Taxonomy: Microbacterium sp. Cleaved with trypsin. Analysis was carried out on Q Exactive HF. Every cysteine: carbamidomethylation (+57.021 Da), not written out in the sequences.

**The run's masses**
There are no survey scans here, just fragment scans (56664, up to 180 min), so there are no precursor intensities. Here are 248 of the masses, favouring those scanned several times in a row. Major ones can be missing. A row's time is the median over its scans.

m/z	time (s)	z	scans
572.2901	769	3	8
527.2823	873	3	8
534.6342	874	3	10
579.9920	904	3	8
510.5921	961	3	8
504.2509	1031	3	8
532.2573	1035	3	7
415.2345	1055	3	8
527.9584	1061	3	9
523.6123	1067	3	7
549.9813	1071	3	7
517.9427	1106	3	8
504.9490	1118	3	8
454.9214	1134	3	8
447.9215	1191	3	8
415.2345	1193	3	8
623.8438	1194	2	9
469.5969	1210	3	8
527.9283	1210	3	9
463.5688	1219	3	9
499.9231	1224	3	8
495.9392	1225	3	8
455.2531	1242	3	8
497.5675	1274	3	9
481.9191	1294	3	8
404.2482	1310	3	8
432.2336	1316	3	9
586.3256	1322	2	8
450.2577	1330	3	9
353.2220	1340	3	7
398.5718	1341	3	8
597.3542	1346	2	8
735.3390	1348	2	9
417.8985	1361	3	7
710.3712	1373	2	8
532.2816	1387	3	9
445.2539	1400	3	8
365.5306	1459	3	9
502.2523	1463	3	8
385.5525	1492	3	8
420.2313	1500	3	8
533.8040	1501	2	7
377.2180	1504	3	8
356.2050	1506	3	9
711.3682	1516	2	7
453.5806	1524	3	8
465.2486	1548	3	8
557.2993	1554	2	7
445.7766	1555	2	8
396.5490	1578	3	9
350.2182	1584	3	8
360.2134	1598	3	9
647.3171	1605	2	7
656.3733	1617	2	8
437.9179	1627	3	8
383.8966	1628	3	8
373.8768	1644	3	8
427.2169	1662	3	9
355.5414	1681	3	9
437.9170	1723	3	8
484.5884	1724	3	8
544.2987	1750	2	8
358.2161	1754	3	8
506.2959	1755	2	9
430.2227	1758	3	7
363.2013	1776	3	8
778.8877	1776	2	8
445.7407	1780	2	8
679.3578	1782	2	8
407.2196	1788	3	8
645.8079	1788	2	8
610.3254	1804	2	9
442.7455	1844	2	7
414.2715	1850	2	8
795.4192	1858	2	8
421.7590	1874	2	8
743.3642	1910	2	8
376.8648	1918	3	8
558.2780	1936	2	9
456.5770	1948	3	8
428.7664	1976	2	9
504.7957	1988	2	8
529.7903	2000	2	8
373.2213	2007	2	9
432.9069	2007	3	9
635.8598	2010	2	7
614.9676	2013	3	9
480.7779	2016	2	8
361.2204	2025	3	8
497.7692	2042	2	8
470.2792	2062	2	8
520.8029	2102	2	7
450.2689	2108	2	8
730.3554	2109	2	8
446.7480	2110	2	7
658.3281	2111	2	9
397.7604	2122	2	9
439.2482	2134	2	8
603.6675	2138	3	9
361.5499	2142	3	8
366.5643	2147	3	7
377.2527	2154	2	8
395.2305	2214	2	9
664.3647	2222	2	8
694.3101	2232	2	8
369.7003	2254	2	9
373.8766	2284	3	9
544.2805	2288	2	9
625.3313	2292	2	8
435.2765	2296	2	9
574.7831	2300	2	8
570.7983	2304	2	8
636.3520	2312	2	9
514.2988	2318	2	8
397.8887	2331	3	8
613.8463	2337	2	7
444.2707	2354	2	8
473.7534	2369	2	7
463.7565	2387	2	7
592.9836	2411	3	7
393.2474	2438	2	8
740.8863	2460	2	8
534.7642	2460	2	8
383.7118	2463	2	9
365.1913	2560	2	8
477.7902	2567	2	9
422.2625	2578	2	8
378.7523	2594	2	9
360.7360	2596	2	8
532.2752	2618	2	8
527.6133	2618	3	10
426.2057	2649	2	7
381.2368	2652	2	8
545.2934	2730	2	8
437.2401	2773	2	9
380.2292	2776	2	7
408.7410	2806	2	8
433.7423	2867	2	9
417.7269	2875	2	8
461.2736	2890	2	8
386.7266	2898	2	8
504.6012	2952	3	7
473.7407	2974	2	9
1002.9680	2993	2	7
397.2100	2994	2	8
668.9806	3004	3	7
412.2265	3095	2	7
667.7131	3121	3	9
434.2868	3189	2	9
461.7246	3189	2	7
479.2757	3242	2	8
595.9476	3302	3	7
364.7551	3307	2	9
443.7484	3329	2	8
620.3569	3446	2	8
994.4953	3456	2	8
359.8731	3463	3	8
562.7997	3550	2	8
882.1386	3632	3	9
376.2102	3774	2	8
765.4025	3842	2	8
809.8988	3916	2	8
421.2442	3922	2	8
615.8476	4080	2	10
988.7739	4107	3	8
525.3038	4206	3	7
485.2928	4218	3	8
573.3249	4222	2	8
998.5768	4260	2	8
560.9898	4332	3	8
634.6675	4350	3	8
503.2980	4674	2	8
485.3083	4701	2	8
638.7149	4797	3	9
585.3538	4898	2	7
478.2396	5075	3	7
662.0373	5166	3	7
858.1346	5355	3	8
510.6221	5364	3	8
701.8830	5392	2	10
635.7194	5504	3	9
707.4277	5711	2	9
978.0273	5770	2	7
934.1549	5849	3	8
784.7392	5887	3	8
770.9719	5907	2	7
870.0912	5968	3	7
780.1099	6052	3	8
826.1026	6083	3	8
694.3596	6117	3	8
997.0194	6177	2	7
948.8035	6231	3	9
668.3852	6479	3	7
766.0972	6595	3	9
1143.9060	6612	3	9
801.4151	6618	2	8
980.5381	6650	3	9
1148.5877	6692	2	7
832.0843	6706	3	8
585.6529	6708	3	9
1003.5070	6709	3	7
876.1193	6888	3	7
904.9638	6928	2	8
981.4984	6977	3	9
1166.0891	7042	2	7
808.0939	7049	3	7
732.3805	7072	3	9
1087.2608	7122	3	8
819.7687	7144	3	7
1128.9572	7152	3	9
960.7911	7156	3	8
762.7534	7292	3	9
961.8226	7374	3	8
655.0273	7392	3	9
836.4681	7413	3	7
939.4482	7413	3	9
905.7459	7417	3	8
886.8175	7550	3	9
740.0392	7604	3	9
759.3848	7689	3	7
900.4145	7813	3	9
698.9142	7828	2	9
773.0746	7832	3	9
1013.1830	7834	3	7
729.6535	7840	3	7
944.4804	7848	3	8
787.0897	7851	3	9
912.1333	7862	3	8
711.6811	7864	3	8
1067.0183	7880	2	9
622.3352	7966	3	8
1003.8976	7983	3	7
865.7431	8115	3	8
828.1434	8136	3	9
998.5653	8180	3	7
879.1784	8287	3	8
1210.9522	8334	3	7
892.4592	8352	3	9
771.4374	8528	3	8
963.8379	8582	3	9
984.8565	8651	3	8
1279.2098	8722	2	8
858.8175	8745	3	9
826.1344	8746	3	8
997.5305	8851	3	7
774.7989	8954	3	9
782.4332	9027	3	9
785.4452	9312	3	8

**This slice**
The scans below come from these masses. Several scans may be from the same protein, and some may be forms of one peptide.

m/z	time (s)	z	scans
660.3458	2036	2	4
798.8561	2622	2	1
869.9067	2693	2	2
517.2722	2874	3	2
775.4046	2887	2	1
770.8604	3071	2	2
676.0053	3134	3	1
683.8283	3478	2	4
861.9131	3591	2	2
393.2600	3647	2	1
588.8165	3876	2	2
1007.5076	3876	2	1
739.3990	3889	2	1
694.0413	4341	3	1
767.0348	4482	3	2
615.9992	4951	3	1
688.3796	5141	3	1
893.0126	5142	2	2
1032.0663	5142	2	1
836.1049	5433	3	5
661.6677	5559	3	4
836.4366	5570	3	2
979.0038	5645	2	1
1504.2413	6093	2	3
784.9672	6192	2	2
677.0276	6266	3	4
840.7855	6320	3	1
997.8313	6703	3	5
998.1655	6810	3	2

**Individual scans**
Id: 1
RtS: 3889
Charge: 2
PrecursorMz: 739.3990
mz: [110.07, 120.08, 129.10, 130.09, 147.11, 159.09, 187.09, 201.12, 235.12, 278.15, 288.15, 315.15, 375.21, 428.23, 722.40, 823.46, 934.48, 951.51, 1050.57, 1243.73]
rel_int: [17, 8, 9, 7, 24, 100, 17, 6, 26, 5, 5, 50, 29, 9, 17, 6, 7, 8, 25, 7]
Putative IDs: {"GAWLVQTPHLPMK": "65%", "GAWIVQTPHLPMK": "20%"}
Peak labels, taking the likeliest candidate: 147.11 y1 +K, 278.15 y2 +M, 375.21 y3 +P, 722.40 y6 +PHL, 823.46 y7 +T, 951.51 y8 +Q, 1050.57 y9 +V, 315.15 b3 +GAW, 428.23 b4 +L, 129.10 y1-H2O, 130.09 y1-NH3, 934.48 y8-NH3, 235.12 PH internal, 110.07 imm(H), 159.09 imm(W)

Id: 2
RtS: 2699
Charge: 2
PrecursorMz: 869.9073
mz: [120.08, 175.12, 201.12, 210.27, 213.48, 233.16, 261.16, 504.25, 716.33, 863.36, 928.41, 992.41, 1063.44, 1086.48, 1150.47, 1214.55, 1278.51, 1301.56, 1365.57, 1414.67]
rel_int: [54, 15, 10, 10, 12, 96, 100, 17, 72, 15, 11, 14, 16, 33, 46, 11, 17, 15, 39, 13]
Putative IDs: {"LFLSGASAEM(+15.99)PDSQNR": "99%"}
Source protein: Division/cell wall cluster transcriptional repressor MraZ (mraZ, A0ACD4B9V0, Microbacterium maritypicum)
Peak labels: 175.12 y1 +R, 504.25 y4 +SQN, 716.33 y6 +PD, 863.36 y7 +M(+15.99), 992.41 y8 +E, 1063.44 y9 +A, 1150.47 y10 +S, 1365.57 y13 +SGA, 261.16 b2 +LF, 928.41 y8-CH4SO, 1086.48 y10-CH4SO, 1301.56 y13-CH4SO, 233.16 a2, 201.12 LS internal, 120.08 imm(F)

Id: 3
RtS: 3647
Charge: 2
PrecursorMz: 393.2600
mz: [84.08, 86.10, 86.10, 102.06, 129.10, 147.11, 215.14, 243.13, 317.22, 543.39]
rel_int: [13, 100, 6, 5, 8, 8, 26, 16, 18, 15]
Putative IDs: {"LELIGLK": "70%", "LELLGIK": "25%"}
Source protein: Threonine--tRNA ligase (thrS, A0AAD3X8C7, Microbacterium maritypicum)
Peak labels, taking the likeliest candidate: 147.11 y1 +K, 317.22 y3 +GL, 543.39 y5 +LI, 243.13 b2 +LE, 129.10 y1-H2O, 215.14 a2, 84.08 imm(K-NH3), 86.10 imm(L/I), 102.06 imm(E)

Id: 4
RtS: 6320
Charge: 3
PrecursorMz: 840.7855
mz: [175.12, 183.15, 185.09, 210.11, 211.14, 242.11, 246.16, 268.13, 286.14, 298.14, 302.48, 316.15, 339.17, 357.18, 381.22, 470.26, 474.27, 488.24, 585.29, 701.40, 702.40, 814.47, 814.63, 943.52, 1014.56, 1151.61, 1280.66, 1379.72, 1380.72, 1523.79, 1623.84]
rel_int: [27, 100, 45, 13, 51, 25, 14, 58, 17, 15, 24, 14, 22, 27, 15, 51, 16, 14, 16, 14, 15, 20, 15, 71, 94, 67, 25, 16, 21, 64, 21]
Putative IDs: {"LPSTALDTVVGSVEHAELNLEVAR": "99%"}
Peak labels: 175.12 y1 +R, 246.16 y2 +A, 474.27 y4 +EV, 701.40 y6 +NL, 814.47 y7 +L, 943.52 y8 +E, 1014.56 y9 +A, 1151.61 y10 +H, 1280.66 y11 +E, 1379.72 y12 +V, 1523.79 y14 +GS, 211.14 b2 +LP, 470.26 b5 +STA, 381.22 b4-H2O, 183.15 a2, 185.09 PS internal, 268.13 PST-H2O internal, 286.14 PST internal, 298.14 DTV-H2O internal, 316.15 DTV internal, 339.17 ELN-H2O internal, 357.18 ELN internal, 585.29 PSTALD internal, 1380.72 y12 isotope

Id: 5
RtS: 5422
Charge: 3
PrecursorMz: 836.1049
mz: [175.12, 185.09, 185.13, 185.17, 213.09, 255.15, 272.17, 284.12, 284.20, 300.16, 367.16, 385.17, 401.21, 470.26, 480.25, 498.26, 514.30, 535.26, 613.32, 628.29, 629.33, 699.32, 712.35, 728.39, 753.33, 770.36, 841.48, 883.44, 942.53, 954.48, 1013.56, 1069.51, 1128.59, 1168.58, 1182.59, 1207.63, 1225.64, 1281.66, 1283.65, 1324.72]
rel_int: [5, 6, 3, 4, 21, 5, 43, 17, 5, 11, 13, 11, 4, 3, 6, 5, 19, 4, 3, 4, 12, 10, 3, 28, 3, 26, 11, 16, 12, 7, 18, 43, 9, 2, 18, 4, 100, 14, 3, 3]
Putative IDs: {"FTQHNAAIADLVPDATIVDLEPR": "99%"}
Peak labels: 175.12 y1 +R, 272.17 y2 +P, 401.21 y3 +E, 514.30 y4 +L, 629.33 y5 +D, 728.39 y6 +V, 841.48 y7 +I, 942.53 y8 +T, 1013.56 y9 +A, 1128.59 y10 +D, 1225.64 y11 +P, 613.32 y11 2+, 1324.72 y12 +V, 628.29 b5, 699.32 b6 +A, 770.36 b7 +A, 883.44 b8 +I, 954.48 b9 +A, 1069.51 b10 +D, 535.26 b10 2+, 1182.59 b11 +L, 1281.66 b12 +V, 255.15 y2-NH3, 1207.63 y11-H2O, 753.33 b7-NH3, 185.09 PD-CO internal, 185.13 AI internal, 213.09 PD internal, 284.12 PDA internal, 300.16 IAD internal, 385.17 PDAT internal, 498.26 PDATI internal

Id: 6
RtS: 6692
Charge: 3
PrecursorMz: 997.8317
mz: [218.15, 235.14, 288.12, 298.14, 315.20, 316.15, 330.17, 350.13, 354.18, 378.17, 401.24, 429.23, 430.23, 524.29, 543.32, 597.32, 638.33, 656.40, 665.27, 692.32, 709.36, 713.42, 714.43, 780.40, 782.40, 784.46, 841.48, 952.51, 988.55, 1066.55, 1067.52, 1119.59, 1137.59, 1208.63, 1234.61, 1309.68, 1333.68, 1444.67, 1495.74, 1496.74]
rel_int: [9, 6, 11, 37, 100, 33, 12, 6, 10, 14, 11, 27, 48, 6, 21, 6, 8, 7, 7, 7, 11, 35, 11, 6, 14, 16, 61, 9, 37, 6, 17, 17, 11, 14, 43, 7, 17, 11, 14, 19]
Putative IDs: {"VSELPAGQGLNAATGEYVDMFGAGIIDPAK": "99%"}
Peak labels: 218.15 y2 +AK, 315.20 y3 +P, 430.23 y4 +D, 543.32 y5 +I, 656.40 y6 +I, 713.42 y7 +G, 784.46 y8 +A, 841.48 y9 +G, 988.55 y10 +F, 1119.59 y11 +M, 1234.61 y12 +D, 1333.68 y13 +V, 1496.74 y14 +Y, 316.15 b3 +VSE, 429.23 b4 +L, 597.32 b6 +PA, 782.40 b8 +GQ, 952.51 b10 +GL, 1066.55 b11 +N, 1137.59 b12 +A, 1208.63 b13 +A, 1309.68 b14 +T, 1495.74 b16 +GE, 298.14 b3-H2O, 401.24 a4, 288.12 TGE internal, 330.17 SEL internal, 350.13 GEY internal, 354.18 PAGQ internal, 378.17 YVD internal, 524.29 PAGQGL internal

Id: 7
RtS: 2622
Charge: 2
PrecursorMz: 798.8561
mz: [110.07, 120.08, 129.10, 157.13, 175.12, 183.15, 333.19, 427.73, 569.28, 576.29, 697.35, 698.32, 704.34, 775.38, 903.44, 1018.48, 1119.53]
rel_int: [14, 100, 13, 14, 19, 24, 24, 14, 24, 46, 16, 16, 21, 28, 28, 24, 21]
Putative IDs: {"GGFDTTDQAQGWSAR": "99%"}
Peak labels: 175.12 y1 +R, 333.19 y3 +SA, 576.29 y5 +GW, 704.34 y6 +Q, 775.38 y7 +A, 903.44 y8 +Q, 1018.48 y9 +D, 1119.53 y10 +T, 120.08 imm(F)

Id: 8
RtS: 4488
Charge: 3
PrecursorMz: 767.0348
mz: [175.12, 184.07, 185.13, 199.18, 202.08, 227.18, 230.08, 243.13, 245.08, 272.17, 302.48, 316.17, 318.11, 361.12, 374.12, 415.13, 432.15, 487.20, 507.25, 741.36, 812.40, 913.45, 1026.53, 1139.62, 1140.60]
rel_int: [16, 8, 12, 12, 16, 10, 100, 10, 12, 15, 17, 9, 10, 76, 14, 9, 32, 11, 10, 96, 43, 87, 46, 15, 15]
Putative IDs: {"NDMALLEDEELITAPHTSSGR": "99%"}
Source protein: Heat-inducible transcription repressor HrcA (hrcA, A0AAJ5VDX5, Microbacterium maritypicum)
Peak labels: 175.12 y1 +R, 507.25 y5, 741.36 y7 +PH, 812.40 y8 +A, 913.45 y9 +T, 1026.53 y10 +I, 1139.62 y11 +L, 230.08 b2 +ND, 361.12 b3 +M, 432.15 b4 +A, 415.13 b4-NH3, 202.08 a2, 185.13 AL internal, 199.18 LL-CO internal, 227.18 LL internal, 243.13 LE internal, 245.08 ED internal, 316.17 MAL internal, 318.11 DMA internal, 374.12 EDE internal, 487.20 LEDE internal

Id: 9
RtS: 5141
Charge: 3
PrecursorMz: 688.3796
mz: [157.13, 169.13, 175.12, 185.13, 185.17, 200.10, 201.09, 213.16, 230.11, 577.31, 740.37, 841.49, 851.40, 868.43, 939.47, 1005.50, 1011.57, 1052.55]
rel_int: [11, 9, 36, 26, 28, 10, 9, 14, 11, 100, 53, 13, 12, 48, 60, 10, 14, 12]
Putative IDs: {"VLTQLTGQVALAQYPSFAR": "90%"}
Source protein: Heat-inducible transcription repressor HrcA (hrcA, A0AAJ5VDX5, Microbacterium maritypicum)
Peak labels: 175.12 y1 +R, 577.31 y5, 740.37 y6 +Y, 868.43 y7 +Q, 939.47 y8 +A, 1052.55 y9 +L, 213.16 b2 +VL, 841.49 b8, 1011.57 b10 +VA, 851.40 y7-NH3, 185.17 a2, 157.13 AL-CO internal, 185.13 AL internal, 200.10 AQ internal, 230.11 TQ internal

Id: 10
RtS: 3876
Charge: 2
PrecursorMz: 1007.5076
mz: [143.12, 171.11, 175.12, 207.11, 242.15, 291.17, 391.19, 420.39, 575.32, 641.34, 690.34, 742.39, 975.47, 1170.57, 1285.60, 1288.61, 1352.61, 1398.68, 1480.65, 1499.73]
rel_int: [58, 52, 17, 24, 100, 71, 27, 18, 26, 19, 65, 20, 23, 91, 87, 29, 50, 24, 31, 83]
Putative IDs: {"VTGGSITLDGEELTHLSER": "90%"}
Peak labels: 175.12 y1 +R, 391.19 y3 +SE, 641.34 y5 +HL, 742.39 y6 +T, 1170.57 y10, 1285.60 y11 +D, 1398.68 y12 +L, 1499.73 y13 +T
Looks chimeric with: AVAYEGATM(+15.99)EWVDGNIGSK (2+), giving 171.11 b2, 242.15 b3, 291.17 y3, 575.32 y6, 690.34 y7, 1352.61 y12

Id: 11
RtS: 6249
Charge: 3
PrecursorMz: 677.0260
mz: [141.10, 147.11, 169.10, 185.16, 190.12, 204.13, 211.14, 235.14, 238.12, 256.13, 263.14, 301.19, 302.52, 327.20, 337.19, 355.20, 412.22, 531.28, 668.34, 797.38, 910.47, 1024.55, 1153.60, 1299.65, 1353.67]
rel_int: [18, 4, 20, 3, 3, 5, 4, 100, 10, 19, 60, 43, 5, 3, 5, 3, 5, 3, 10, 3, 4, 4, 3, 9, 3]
Putative IDs: {"YVLPASVFEILEHTEPGK": "99%"}
Peak labels: 147.11 y1 +K, 204.13 y2 +G, 301.19 y3 +P, 531.28 y5 +TE, 668.34 y6 +H, 797.38 y7 +E, 910.47 y8 +L, 1299.65 y11 +FEI, 263.14 b2 +YV, 412.22 y4-H2O, 235.14 a2, 141.10 PA-CO internal, 169.10 PA internal, 211.14 LP internal, 238.12 PAS-H2O internal, 256.13 PAS internal, 355.20 PASV internal

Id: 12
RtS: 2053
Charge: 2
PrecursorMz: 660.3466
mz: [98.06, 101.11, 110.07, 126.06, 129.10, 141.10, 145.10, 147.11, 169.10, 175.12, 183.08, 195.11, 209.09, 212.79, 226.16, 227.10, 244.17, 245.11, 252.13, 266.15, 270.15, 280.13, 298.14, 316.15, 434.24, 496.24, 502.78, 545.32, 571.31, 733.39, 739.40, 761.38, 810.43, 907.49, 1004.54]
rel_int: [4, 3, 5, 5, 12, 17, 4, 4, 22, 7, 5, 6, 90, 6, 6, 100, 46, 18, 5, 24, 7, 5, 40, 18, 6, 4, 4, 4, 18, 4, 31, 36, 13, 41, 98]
Putative IDs: {"(+42.01)-TTAPPAPAPTEPK": "99%"}
Peak labels: 147.11 y1 +K, 244.17 y2 +P, 571.31 y5 +PTE, 739.40 y7 +PA, 810.43 y8 +A, 907.49 y9 +P, 1004.54 y10 +P, 502.78 y10 2+, 245.11 b2 +(+42.01)-TT, 316.15 b3 +A, 129.10 y1-H2O, 226.16 y2-H2O, 227.10 b2-H2O, 298.14 b3-H2O, 141.10 AP-CO internal, 169.10 AP internal, 195.11 PP internal, 252.13 TAP-H2O internal, 266.15 APP internal, 270.15 TAP internal, 434.24 PPAPA internal, 496.24 PAPTE internal, 101.11 imm(K)

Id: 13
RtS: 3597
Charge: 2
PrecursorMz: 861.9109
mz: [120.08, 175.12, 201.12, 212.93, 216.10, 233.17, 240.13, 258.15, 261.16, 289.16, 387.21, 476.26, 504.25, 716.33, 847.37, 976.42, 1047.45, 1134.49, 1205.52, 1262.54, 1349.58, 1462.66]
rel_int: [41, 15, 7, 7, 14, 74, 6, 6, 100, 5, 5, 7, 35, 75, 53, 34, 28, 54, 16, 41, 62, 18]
Against scan 2, the neutral mass is about 15.99 Da lighter. Shared peaks include that scan's b2, y1, y4 and y6. Shifted by that mass: that scan's y7 to 847.37, y8 to 976.42, y9 to 1047.45, y10 to 1134.49, y13 to 1349.58.
Putative IDs: {"LFLSGASAEMPDSQNR": "99%"}
Source protein: Division/cell wall cluster transcriptional repressor MraZ (mraZ, A0ACD4B9V0, Microbacterium maritypicum)
Peak labels: 175.12 y1 +R, 289.16 y2 +N, 504.25 y4 +SQ, 716.33 y6 +PD, 847.37 y7 +M, 976.42 y8 +E, 1047.45 y9 +A, 1134.49 y10 +S, 1205.52 y11 +A, 1262.54 y12 +G, 1349.58 y13 +S, 1462.66 y14 +L, 261.16 b2 +LF, 233.17 a2, 201.12 LS internal, 216.10 SQ internal, 240.13 LSG-H2O internal, 258.15 LSG internal, 120.08 imm(F)

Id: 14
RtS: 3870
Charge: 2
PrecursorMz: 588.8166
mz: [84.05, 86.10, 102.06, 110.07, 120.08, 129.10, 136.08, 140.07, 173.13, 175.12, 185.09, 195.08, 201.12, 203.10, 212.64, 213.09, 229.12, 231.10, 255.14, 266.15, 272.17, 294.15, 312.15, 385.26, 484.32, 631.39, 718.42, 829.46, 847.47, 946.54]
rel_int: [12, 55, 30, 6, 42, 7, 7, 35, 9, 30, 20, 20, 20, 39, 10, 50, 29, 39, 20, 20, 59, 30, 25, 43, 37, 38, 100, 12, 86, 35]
Putative IDs: {"ETVESFVLPR": "99%"}
Peak labels: 175.12 y1 +R, 272.17 y2 +P, 385.26 y3 +L, 484.32 y4 +V, 631.39 y5 +F, 718.42 y6 +S, 847.47 y7 +E, 946.54 y8 +V, 231.10 b2 +ET, 255.14 y2-NH3, 829.46 y7-H2O, 213.09 b2-H2O, 312.15 b3-H2O, 102.06 a1, 203.10 a2, 173.13 TV-CO internal, 201.12 TV internal, 229.12 VE internal, 84.05 imm(E-H2O), 86.10 imm(L/I), 120.08 imm(F)

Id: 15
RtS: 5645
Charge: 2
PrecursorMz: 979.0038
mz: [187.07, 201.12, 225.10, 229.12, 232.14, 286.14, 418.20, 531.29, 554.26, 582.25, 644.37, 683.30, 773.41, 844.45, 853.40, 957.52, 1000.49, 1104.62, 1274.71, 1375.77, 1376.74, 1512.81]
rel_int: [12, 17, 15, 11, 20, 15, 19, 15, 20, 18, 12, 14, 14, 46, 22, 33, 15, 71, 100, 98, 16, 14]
Putative IDs: {"VEESHTGLFLAEILGEGR": "99%"}
Peak labels: 232.14 y2 +GR, 418.20 y4 +GE, 531.29 y5 +L, 644.37 y6 +I, 773.41 y7 +E, 844.45 y8 +A, 957.52 y9 +L, 1104.62 y10 +F, 1274.71 y12 +GL, 1375.77 y13 +T, 1512.81 y14 +H, 229.12 b2 +VE, 582.25 b5 +ESH, 683.30 b6 +T, 853.40 b8 +GL, 1000.49 b9 +F, 201.12 a2, 554.26 a5, 187.07 GE internal, 225.10 SH internal

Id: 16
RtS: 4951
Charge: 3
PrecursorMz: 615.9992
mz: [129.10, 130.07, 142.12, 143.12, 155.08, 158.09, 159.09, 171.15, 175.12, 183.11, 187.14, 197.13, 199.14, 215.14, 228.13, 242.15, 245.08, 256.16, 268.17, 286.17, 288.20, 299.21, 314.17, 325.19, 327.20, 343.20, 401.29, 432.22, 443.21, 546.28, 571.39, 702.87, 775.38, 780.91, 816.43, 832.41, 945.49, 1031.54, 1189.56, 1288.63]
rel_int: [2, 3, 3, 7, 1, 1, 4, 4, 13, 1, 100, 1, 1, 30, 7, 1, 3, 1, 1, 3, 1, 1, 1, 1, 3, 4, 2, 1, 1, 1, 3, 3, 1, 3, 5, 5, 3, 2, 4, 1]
Putative IDs: {"TLAGVVVDELGGFRQER": "90%"}
Source protein: Heat-inducible transcription repressor HrcA (hrcA, A0AAJ5VDX5, Microbacterium maritypicum)
Peak labels: 175.12 y1 +R, 432.22 y3 +QE, 546.28 y9 2+, 702.87 y12 2+ +VVD, 780.91 y14 2+ +GV, 816.43 y15 2+ +A, 215.14 b2 +TL, 286.17 b3 +A, 343.20 b4 +G, 158.09 y1-NH3, 775.38 y6-NH3, 832.41 y7-NH3, 945.49 y8-NH3, 1189.56 y10-NH3, 1288.63 y11-NH3, 197.13 b2-H2O, 268.17 b3-H2O, 325.19 b4-H2O, 187.14 a2, 171.15 VV-CO internal, 199.14 VV internal, 228.13 AGV internal, 242.15 LAG internal, 245.08 DE internal, 256.16 GVV internal, 314.17 VVD internal, 327.20 AGVV internal, 443.21 VVDE internal

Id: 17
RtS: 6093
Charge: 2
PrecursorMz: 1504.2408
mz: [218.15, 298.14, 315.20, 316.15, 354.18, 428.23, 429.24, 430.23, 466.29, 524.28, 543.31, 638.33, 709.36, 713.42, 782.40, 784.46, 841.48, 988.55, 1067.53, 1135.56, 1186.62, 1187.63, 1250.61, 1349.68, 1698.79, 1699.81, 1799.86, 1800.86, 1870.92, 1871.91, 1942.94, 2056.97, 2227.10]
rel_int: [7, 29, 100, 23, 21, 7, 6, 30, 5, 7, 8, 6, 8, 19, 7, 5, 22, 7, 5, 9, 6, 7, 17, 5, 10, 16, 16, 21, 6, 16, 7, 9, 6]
Compared with scan 6, the neutral mass is about 15.99 Da heavier. The peaks in common include that scan's y2, y3, y4, y5, y7, y8, y9 and y10. Moved by the same mass: scan 6's y11 to 1135.56, y12 to 1250.61, y13 to 1349.68.
Putative IDs: {"VSELPAGQGLNAATGEYVDM(+15.99)FGAGIIDPAK": "99%"}
Peak labels: 218.15 y2 +AK, 315.20 y3 +P, 430.23 y4 +D, 543.31 y5 +I, 713.42 y7 +GI, 784.46 y8 +A, 841.48 y9 +G, 988.55 y10 +F, 1135.56 y11 +M(+15.99), 1250.61 y12 +D, 1349.68 y13 +V, 1698.79 y16 +GEY, 1799.86 y17 +T, 1870.92 y18 +A, 316.15 b3 +VSE, 429.24 b4 +L, 782.40 b8, 1186.62 y12-CH4SO, 298.14 b3-H2O, 354.18 PAGQ internal, 524.28 PAGQGL internal, 1800.86 y17 isotope

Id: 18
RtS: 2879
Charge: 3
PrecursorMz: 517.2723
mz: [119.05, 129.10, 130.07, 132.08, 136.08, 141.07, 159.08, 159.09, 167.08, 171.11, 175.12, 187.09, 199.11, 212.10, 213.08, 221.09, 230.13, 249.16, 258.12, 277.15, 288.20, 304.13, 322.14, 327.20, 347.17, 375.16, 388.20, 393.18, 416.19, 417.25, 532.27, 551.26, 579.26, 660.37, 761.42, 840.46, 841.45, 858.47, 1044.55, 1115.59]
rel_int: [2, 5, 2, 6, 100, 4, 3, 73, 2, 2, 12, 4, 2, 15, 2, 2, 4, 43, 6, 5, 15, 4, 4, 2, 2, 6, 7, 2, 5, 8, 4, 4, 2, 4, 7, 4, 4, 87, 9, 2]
Putative IDs: {"IYGTAWPTKDELR": "99%"}
Source protein: a variant or close relative of Threonine--tRNA ligase (thrS, A0AAD3X8C7, Microbacterium maritypicum)
Peak labels: 175.12 y1 +R, 288.20 y2 +L, 417.25 y3 +E, 532.27 y4 +D, 660.37 y5 +K, 761.42 y6 +T, 858.47 y7 +P, 1044.55 y8 +W, 1115.59 y9 +A, 277.15 b2 +IY, 258.12 y4-NH3 2+, 840.46 y7-H2O, 841.45 y7-NH3, 249.16 a2, 141.07 GT-H2O internal, 159.08 GT internal, 171.11 PT-CO internal, 199.11 PT internal, 221.09 YG internal, 304.13 YGT-H2O internal, 322.14 YGT internal, 327.20 PTK internal, 393.18 YGTA internal, 416.19 GTAW internal, 136.08 imm(Y), 159.09 imm(W)

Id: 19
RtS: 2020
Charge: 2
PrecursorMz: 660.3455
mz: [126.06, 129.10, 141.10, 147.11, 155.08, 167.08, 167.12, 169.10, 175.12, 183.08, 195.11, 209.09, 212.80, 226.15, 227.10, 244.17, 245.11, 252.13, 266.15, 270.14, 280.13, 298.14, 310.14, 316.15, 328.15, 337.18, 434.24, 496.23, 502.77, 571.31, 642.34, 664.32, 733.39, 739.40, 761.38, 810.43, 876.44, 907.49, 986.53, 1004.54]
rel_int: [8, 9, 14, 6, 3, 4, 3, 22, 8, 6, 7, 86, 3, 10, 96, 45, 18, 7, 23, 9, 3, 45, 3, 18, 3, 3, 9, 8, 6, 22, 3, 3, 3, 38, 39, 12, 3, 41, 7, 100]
The same precursor as scan 12. Shared peaks include scan 12's y1, y2, y5, y7, y8, y9, y10 and y10 2+.
Putative IDs: {"(+42.01)-TTAPPAPAPTEPK": "99%"}
Peak labels: 147.11 y1 +K, 244.17 y2 +P, 571.31 y5 +PTE, 642.34 y6 +A, 739.40 y7 +P, 810.43 y8 +A, 907.49 y9 +P, 1004.54 y10 +P, 502.77 y10 2+, 245.11 b2 +(+42.01)-TT, 316.15 b3 +A, 129.10 y1-H2O, 226.15 y2-H2O, 986.53 y10-H2O, 227.10 b2-H2O, 298.14 b3-H2O, 141.10 AP-CO internal, 167.12 PP-CO internal, 169.10 AP internal, 195.11 PP internal, 252.13 TAP-H2O internal, 266.15 APP internal, 270.14 TAP internal, 310.14 PTE-H2O internal, 328.15 PTE internal, 337.18 APPA internal, 434.24 PPAPA internal

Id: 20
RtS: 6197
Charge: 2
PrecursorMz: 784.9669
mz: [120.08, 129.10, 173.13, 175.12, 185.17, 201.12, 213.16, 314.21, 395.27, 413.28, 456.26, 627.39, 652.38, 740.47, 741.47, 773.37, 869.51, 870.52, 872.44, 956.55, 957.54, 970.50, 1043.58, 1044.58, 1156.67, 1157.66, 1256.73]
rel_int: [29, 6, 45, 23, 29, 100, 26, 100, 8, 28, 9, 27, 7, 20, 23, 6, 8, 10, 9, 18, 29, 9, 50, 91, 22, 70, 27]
Putative IDs: {"SIIVISSELPEILR": "99%"}
Source protein: Sugar ABC transporter ATP-binding protein (NMQ05_16050, A0ACD4B5C2, Microbacterium maritypicum)
Peak labels: 175.12 y1 +R, 627.39 y5, 740.47 y6 +L, 869.51 y7 +E, 956.55 y8 +S, 1043.58 y9 +S, 1156.67 y10 +I, 201.12 b2 +SI, 314.21 b3 +I, 413.28 b4 +V, 395.27 b4-H2O, 173.13 a2, 185.17 IV-CO internal, 213.16 IV internal

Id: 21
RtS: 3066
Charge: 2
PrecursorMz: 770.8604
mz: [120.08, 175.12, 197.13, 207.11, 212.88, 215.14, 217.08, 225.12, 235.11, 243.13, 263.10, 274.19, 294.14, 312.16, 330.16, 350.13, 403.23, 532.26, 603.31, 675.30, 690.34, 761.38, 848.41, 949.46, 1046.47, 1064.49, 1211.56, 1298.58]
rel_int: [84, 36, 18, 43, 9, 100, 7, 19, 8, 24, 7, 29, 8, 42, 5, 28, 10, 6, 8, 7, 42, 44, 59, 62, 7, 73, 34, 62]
Putative IDs: {"ELSFDTSASAEEVR": "99%"}
Peak labels: 175.12 y1 +R, 274.19 y2 +V, 403.23 y3 +E, 603.31 y5 +AE, 690.34 y6 +S, 761.38 y7 +A, 848.41 y8 +S, 949.46 y9 +T, 1064.49 y10 +D, 1211.56 y11 +F, 1298.58 y12 +S, 243.13 b2 +EL, 330.16 b3 +S, 1046.47 y10-H2O, 225.12 b2-H2O, 312.16 b3-H2O, 675.30 b6-H2O, 215.14 a2, 207.11 SF-CO internal, 217.08 DT internal, 235.11 SF internal, 263.10 FD internal, 350.13 SFD internal, 120.08 imm(F)

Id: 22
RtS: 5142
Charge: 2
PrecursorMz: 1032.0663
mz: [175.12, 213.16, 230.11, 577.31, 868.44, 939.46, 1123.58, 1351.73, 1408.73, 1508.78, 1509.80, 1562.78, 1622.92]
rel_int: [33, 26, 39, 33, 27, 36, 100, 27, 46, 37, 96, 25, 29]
The same neutral mass as scan 9, in a different charge state and at about the same time. The peaks in common include scan 9's b2, y1, y5, y7 and y8.
Putative IDs: {"VLTQLTGQVALAQYPSFAR": "90%"}
Source protein: Heat-inducible transcription repressor HrcA (hrcA, A0AAJ5VDX5, Microbacterium maritypicum)
Peak labels: 175.12 y1 +R, 577.31 y5, 868.44 y7 +QY, 939.46 y8 +A, 1123.58 y10 +AL, 1508.78 y14, 213.16 b2 +VL, 230.11 TQ internal

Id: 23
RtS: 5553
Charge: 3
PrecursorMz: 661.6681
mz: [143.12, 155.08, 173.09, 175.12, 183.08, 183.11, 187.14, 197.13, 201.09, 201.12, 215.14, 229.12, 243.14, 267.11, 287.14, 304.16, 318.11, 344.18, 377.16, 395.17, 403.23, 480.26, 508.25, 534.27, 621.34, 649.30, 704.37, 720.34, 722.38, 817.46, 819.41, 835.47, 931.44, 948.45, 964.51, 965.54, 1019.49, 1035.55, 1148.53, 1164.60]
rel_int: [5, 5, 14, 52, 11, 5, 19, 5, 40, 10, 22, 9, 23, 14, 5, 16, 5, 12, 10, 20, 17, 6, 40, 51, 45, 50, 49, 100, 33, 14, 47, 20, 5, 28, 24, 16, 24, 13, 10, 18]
Putative IDs: {"HEQIITLEAEVADMVER": "99%"}
Source protein: Response regulator (NMQ05_09030, A0ACD4BCA7, Microbacterium maritypicum)
Peak labels: 175.12 y1 +R, 304.16 y2 +E, 403.23 y3 +V, 534.27 y4 +M, 649.30 y5 +D, 720.34 y6 +A, 819.41 y7 +V, 948.45 y8 +E, 1019.49 y9 +A, 1148.53 y10 +E, 267.11 b2 +HE, 395.17 b3 +Q, 508.25 b4 +I, 621.34 b5 +I, 722.38 b6 +T, 835.47 b7 +L, 964.51 b8 +E, 1035.55 b9 +A, 1164.60 b10 +E, 287.14 y2-NH3, 377.16 b3-H2O, 704.37 b6-H2O, 817.46 b7-H2O, 480.26 a4, 173.09 EA-CO internal, 183.08 EA-H2O internal, 187.14 IT-CO internal, 197.13 IT-H2O internal, 201.09 EA internal, 201.12 EV-CO internal, 215.14 IT internal, 229.12 EV internal, 243.14 LE internal, 318.11 ADM internal, 344.18 TLE internal

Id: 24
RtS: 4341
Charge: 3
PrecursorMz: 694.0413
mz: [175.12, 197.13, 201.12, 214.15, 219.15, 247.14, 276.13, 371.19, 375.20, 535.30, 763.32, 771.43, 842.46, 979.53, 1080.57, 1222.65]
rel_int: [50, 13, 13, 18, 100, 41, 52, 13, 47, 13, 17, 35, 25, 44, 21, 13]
Putative IDs: {"VFQIDIAAAATHAHVGGFVR": "90%"}
Peak labels: 175.12 y1 +R, 535.30 y5, 771.43 y7 +HV, 842.46 y8 +A, 979.53 y9 +H, 1080.57 y10 +T, 1222.65 y12 +AA, 247.14 b2 +VF, 375.20 b3 +Q, 219.15 a2, 276.13 FQ internal

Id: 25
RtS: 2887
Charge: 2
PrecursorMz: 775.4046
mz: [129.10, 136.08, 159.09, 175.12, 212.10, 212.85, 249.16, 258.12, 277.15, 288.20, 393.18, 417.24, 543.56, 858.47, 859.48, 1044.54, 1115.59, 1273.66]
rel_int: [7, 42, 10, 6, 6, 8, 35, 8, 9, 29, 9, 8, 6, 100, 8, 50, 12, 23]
Same neutral mass as scan 18, in a different charge state and at about the same time. The peaks in common include scan 18's b2, y1, y2, y3, y7, y8 and y9.
Putative IDs: {"IYGTAWPTKDELR": "99%"}
Source protein: a variant or close relative of Threonine--tRNA ligase (thrS, A0AAD3X8C7, Microbacterium maritypicum)
Peak labels: 175.12 y1 +R, 288.20 y2 +L, 417.24 y3 +E, 858.47 y7, 1044.54 y8 +W, 1115.59 y9 +A, 1273.66 y11 +GT, 277.15 b2 +IY, 249.16 a2, 258.12 AW internal, 393.18 YGTA internal, 136.08 imm(Y), 159.09 imm(W)

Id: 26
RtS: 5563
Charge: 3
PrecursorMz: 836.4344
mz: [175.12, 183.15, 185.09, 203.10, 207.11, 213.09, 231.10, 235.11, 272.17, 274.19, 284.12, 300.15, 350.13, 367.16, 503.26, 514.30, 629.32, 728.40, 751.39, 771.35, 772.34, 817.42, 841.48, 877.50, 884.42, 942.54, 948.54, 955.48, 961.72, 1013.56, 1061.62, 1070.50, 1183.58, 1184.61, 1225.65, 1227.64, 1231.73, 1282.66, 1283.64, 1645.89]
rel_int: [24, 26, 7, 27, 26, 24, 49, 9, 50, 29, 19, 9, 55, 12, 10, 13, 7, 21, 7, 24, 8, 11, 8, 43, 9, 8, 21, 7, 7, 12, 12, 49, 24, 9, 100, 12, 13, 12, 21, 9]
Against scan 5, this peptide measures about 0.99 Da heavier. Recurring here: that scan's y2, y4, y5, y6, y7, y8, y9 and y11. Moved by the same mass: that scan's b7 to 771.35, b8 to 884.42, b9 to 955.48, b10 to 1070.50, b11 to 1183.58.
Putative IDs: {"FTQHN(+0.98)AAIADLVPDATIVDLEPR": "50%", "FTQ(+0.98)HNAAIADLVPDATIVDLEPR": "45%"}
Peak labels, taking the likeliest candidate: 175.12 y1 +R, 272.17 y2 +P, 514.30 y4 +LE, 629.32 y5 +D, 728.40 y6 +V, 841.48 y7 +I, 942.54 y8 +T, 1013.56 y9 +A, 1225.65 y11 +PD, 771.35 b7, 884.42 b8 +I, 955.48 b9 +A, 1070.50 b10 +D, 1183.58 b11 +L, 1282.66 b12 +V, 185.09 PD-CO internal, 213.09 PD internal, 284.12 PDA internal, 300.15 IAD internal

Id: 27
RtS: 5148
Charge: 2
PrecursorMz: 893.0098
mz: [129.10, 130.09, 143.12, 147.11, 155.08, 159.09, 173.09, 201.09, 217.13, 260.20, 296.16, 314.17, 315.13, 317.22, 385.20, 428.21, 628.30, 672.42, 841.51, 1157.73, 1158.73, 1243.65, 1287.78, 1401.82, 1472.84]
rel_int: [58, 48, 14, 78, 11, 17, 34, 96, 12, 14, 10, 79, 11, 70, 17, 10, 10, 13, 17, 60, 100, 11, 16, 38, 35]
Putative IDs: {"AELANEPFKLELIGLK": "99%"}
Source protein: Threonine--tRNA ligase (thrS, A0AAD3X8C7, Microbacterium maritypicum)
Peak labels: 147.11 y1 +K, 260.20 y2 +L, 317.22 y3 +G, 672.42 y6 +ELI, 1157.73 y10, 201.09 b2 +AE, 314.17 b3 +L, 385.20 b4 +A, 628.30 b6 +NE, 129.10 y1-H2O, 130.09 y1-NH3, 296.16 b3-H2O, 173.09 a2, 315.13 ANE internal

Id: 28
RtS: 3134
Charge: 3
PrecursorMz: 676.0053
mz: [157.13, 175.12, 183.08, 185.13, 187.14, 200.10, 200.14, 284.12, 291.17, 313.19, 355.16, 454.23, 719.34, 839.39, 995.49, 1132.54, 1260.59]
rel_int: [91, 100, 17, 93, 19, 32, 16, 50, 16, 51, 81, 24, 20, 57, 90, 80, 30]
Putative IDs: {"IAQPADAVQHGVGYLSEDR": "90%"}
Source protein: Sugar ABC transporter ATP-binding protein (NMQ05_16050, A0ACD4B5C2, Microbacterium maritypicum)
Peak labels: 175.12 y1 +R, 839.39 y7, 995.49 y9 +GV, 1132.54 y10 +H, 1260.59 y11 +Q, 185.13 b2 +IA, 313.19 b3 +Q, 157.13 a2, 200.10 AQ internal, 284.12 PAD internal, 355.16 PADA internal, 454.23 PADAV internal

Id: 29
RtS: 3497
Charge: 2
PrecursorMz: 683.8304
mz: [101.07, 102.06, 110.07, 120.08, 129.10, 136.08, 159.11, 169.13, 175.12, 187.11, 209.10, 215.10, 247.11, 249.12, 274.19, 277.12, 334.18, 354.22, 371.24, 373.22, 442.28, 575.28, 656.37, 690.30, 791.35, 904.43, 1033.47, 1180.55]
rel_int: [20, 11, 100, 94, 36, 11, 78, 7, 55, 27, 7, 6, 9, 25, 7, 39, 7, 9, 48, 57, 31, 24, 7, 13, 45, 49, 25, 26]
Putative IDs: {"SVFELTDSDPTR": "99%"}
Peak labels: 175.12 y1 +R, 373.22 y3 +PT, 575.28 y5 +SD, 690.30 y6 +D, 791.35 y7 +T, 904.43 y8 +L, 1033.47 y9 +E, 1180.55 y10 +F, 187.11 b2 +SV, 334.18 b3 +F, 159.11 a2, 249.12 FE-CO internal, 277.12 FE internal, 102.06 imm(E), 120.08 imm(F)

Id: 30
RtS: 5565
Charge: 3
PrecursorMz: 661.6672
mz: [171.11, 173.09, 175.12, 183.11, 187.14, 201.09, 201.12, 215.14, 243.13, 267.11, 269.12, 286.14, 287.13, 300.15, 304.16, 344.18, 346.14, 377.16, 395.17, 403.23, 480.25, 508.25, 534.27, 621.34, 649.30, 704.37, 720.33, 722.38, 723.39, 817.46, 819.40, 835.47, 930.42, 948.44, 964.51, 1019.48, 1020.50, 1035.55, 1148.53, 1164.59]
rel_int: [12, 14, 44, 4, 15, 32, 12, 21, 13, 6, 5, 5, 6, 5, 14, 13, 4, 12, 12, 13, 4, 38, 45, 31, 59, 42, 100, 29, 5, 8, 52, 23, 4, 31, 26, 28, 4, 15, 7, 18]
The same precursor as scan 23 and at about the same time. Recurring here: scan 23's y3, y4, y5, y6, y7, y8, y9 and y10.
Putative IDs: {"HEQIITLEAEVADMVER": "99%"}
Source protein: Response regulator (NMQ05_09030, A0ACD4BCA7, Microbacterium maritypicum)
Peak labels: 175.12 y1 +R, 304.16 y2 +E, 403.23 y3 +V, 534.27 y4 +M, 649.30 y5 +D, 720.33 y6 +A, 819.40 y7 +V, 948.44 y8 +E, 1019.48 y9 +A, 1148.53 y10 +E, 267.11 b2 +HE, 395.17 b3 +Q, 508.25 b4 +I, 621.34 b5 +I, 722.38 b6 +T, 835.47 b7 +L, 964.51 b8 +E, 1035.55 b9 +A, 1164.59 b10 +E, 287.13 y2-NH3, 377.16 b3-H2O, 704.37 b6-H2O, 817.46 b7-H2O, 480.25 a4, 171.11 VA internal, 173.09 EA-CO internal, 187.14 IT-CO internal, 201.09 EA internal, 215.14 IT internal, 243.13 LE internal, 286.14 VAD internal, 300.15 AEV internal, 344.18 TLE internal, 346.14 DMV internal

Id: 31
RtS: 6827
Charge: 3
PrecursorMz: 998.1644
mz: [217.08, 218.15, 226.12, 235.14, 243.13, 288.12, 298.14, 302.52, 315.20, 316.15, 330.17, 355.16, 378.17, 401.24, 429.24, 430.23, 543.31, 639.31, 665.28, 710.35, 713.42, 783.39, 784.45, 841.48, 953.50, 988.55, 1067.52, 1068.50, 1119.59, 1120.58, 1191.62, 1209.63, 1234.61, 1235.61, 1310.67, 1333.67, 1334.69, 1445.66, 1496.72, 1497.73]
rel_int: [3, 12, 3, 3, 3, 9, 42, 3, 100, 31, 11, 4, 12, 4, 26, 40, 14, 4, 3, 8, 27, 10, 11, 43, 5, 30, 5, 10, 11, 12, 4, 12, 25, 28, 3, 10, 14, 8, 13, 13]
Relative to scan 6, the neutral mass is about 1.00 Da heavier. Recurring here: that scan's y5, y7, y8, y9, y10, y11, y12 and y13. Shifted by that mass: scan 6's b8 to 783.39, b10 to 953.50, b13 to 1209.63, b14 to 1310.67, b16 to 1496.72.
Putative IDs: {"VSELPAGQ(+0.98)GLNAATGEYVDMFGAGIIDPAK": "90%"}
Peak labels: 218.15 y2 +AK, 315.20 y3 +P, 430.23 y4 +D, 543.31 y5 +I, 713.42 y7 +GI, 784.45 y8 +A, 841.48 y9 +G, 988.55 y10 +F, 1119.59 y11 +M, 1234.61 y12 +D, 1333.67 y13 +V, 316.15 b3 +VSE, 429.24 b4 +L, 783.39 b8, 953.50 b10 +GL, 1067.52 b11 +N, 1209.63 b13 +AA, 1310.67 b14 +T, 1496.72 b16 +GE, 298.14 b3-H2O, 1191.62 b13-H2O, 401.24 a4, 217.08 SE internal, 226.12 PAG internal, 243.13 EL internal, 288.12 TGE internal, 330.17 SEL internal, 355.16 PAGQ(+0.98) internal, 378.17 YVD internal, 1120.58 y11 isotope, 1235.61 y12 isotope, 1497.73 b16 isotope

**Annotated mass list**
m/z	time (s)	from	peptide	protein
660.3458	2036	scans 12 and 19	(+42.01)-TTAPPAPAPTEPK	-
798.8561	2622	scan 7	GGFDTTDQAQGWSAR	-
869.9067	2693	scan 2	LFLSGASAEM(+15.99)PDSQNR	mraZ
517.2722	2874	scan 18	IYGTAWPTKDELR	a variant or close relative of thrS
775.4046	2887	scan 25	IYGTAWPTKDELR	a variant or close relative of thrS
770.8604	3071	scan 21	ELSFDTSASAEEVR	-
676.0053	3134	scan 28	IAQPADAVQHGVGYLSEDR	Sugar ABC transporter ATP-binding protein (A0ACD4B5C2)
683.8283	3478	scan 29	SVFELTDSDPTR	-
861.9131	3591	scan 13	LFLSGASAEMPDSQNR	mraZ
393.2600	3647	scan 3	LELIGLK (I or L uncertain)	thrS
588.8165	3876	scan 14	ETVESFVLPR	-
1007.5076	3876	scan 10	VTGGSITLDGEELTHLSER	-
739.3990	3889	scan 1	GAWLVQTPHLPMK (I or L uncertain)	-
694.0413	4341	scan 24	VFQIDIAAAATHAHVGGFVR	-
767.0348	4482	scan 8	NDMALLEDEELITAPHTSSGR	hrcA
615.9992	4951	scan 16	TLAGVVVDELGGFRQER	hrcA
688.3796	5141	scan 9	VLTQLTGQVALAQYPSFAR	hrcA
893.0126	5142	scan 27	AELANEPFKLELIGLK	thrS
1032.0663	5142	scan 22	VLTQLTGQVALAQYPSFAR	hrcA
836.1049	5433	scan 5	FTQHNAAIADLVPDATIVDLEPR	-
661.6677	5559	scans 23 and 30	HEQIITLEAEVADMVER	Response regulator (A0ACD4BCA7)
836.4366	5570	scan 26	FTQHN(+0.98)AAIADLVPDATIVDLEPR (site uncertain)	-
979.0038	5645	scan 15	VEESHTGLFLAEILGEGR	-
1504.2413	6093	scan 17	VSELPAGQGLNAATGEYVDM(+15.99)FGAGIIDPAK	-
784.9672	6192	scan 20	SIIVISSELPEILR	Sugar ABC transporter ATP-binding protein (A0ACD4B5C2)
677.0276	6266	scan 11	YVLPASVFEILEHTEPGK	-
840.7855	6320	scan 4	LPSTALDTVVGSVEHAELNLEVAR	-
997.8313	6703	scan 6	VSELPAGQGLNAATGEYVDMFGAGIIDPAK	-
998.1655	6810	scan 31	VSELPAGQ(+0.98)GLNAATGEYVDMFGAGIIDPAK	-

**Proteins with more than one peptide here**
- Scans 3, 18, 25 and 27: 3 peptides of Threonine--tRNA ligase (thrS, A0AAD3X8C7, Microbacterium maritypicum) or of its close relatives.
- Scans 8, 9, 16 and 22: 3 peptides of Heat-inducible transcription repressor HrcA (hrcA, A0AAJ5VDX5, Microbacterium maritypicum). These scans cover residues 44-64, 112-130 and 213-229 of its 343 residues.
- Scans 20 and 28: 2 peptides of Sugar ABC transporter ATP-binding protein (NMQ05_16050, A0ACD4B5C2, Microbacterium maritypicum). These scans cover residues 321-339 and 450-463 of its 500 residues.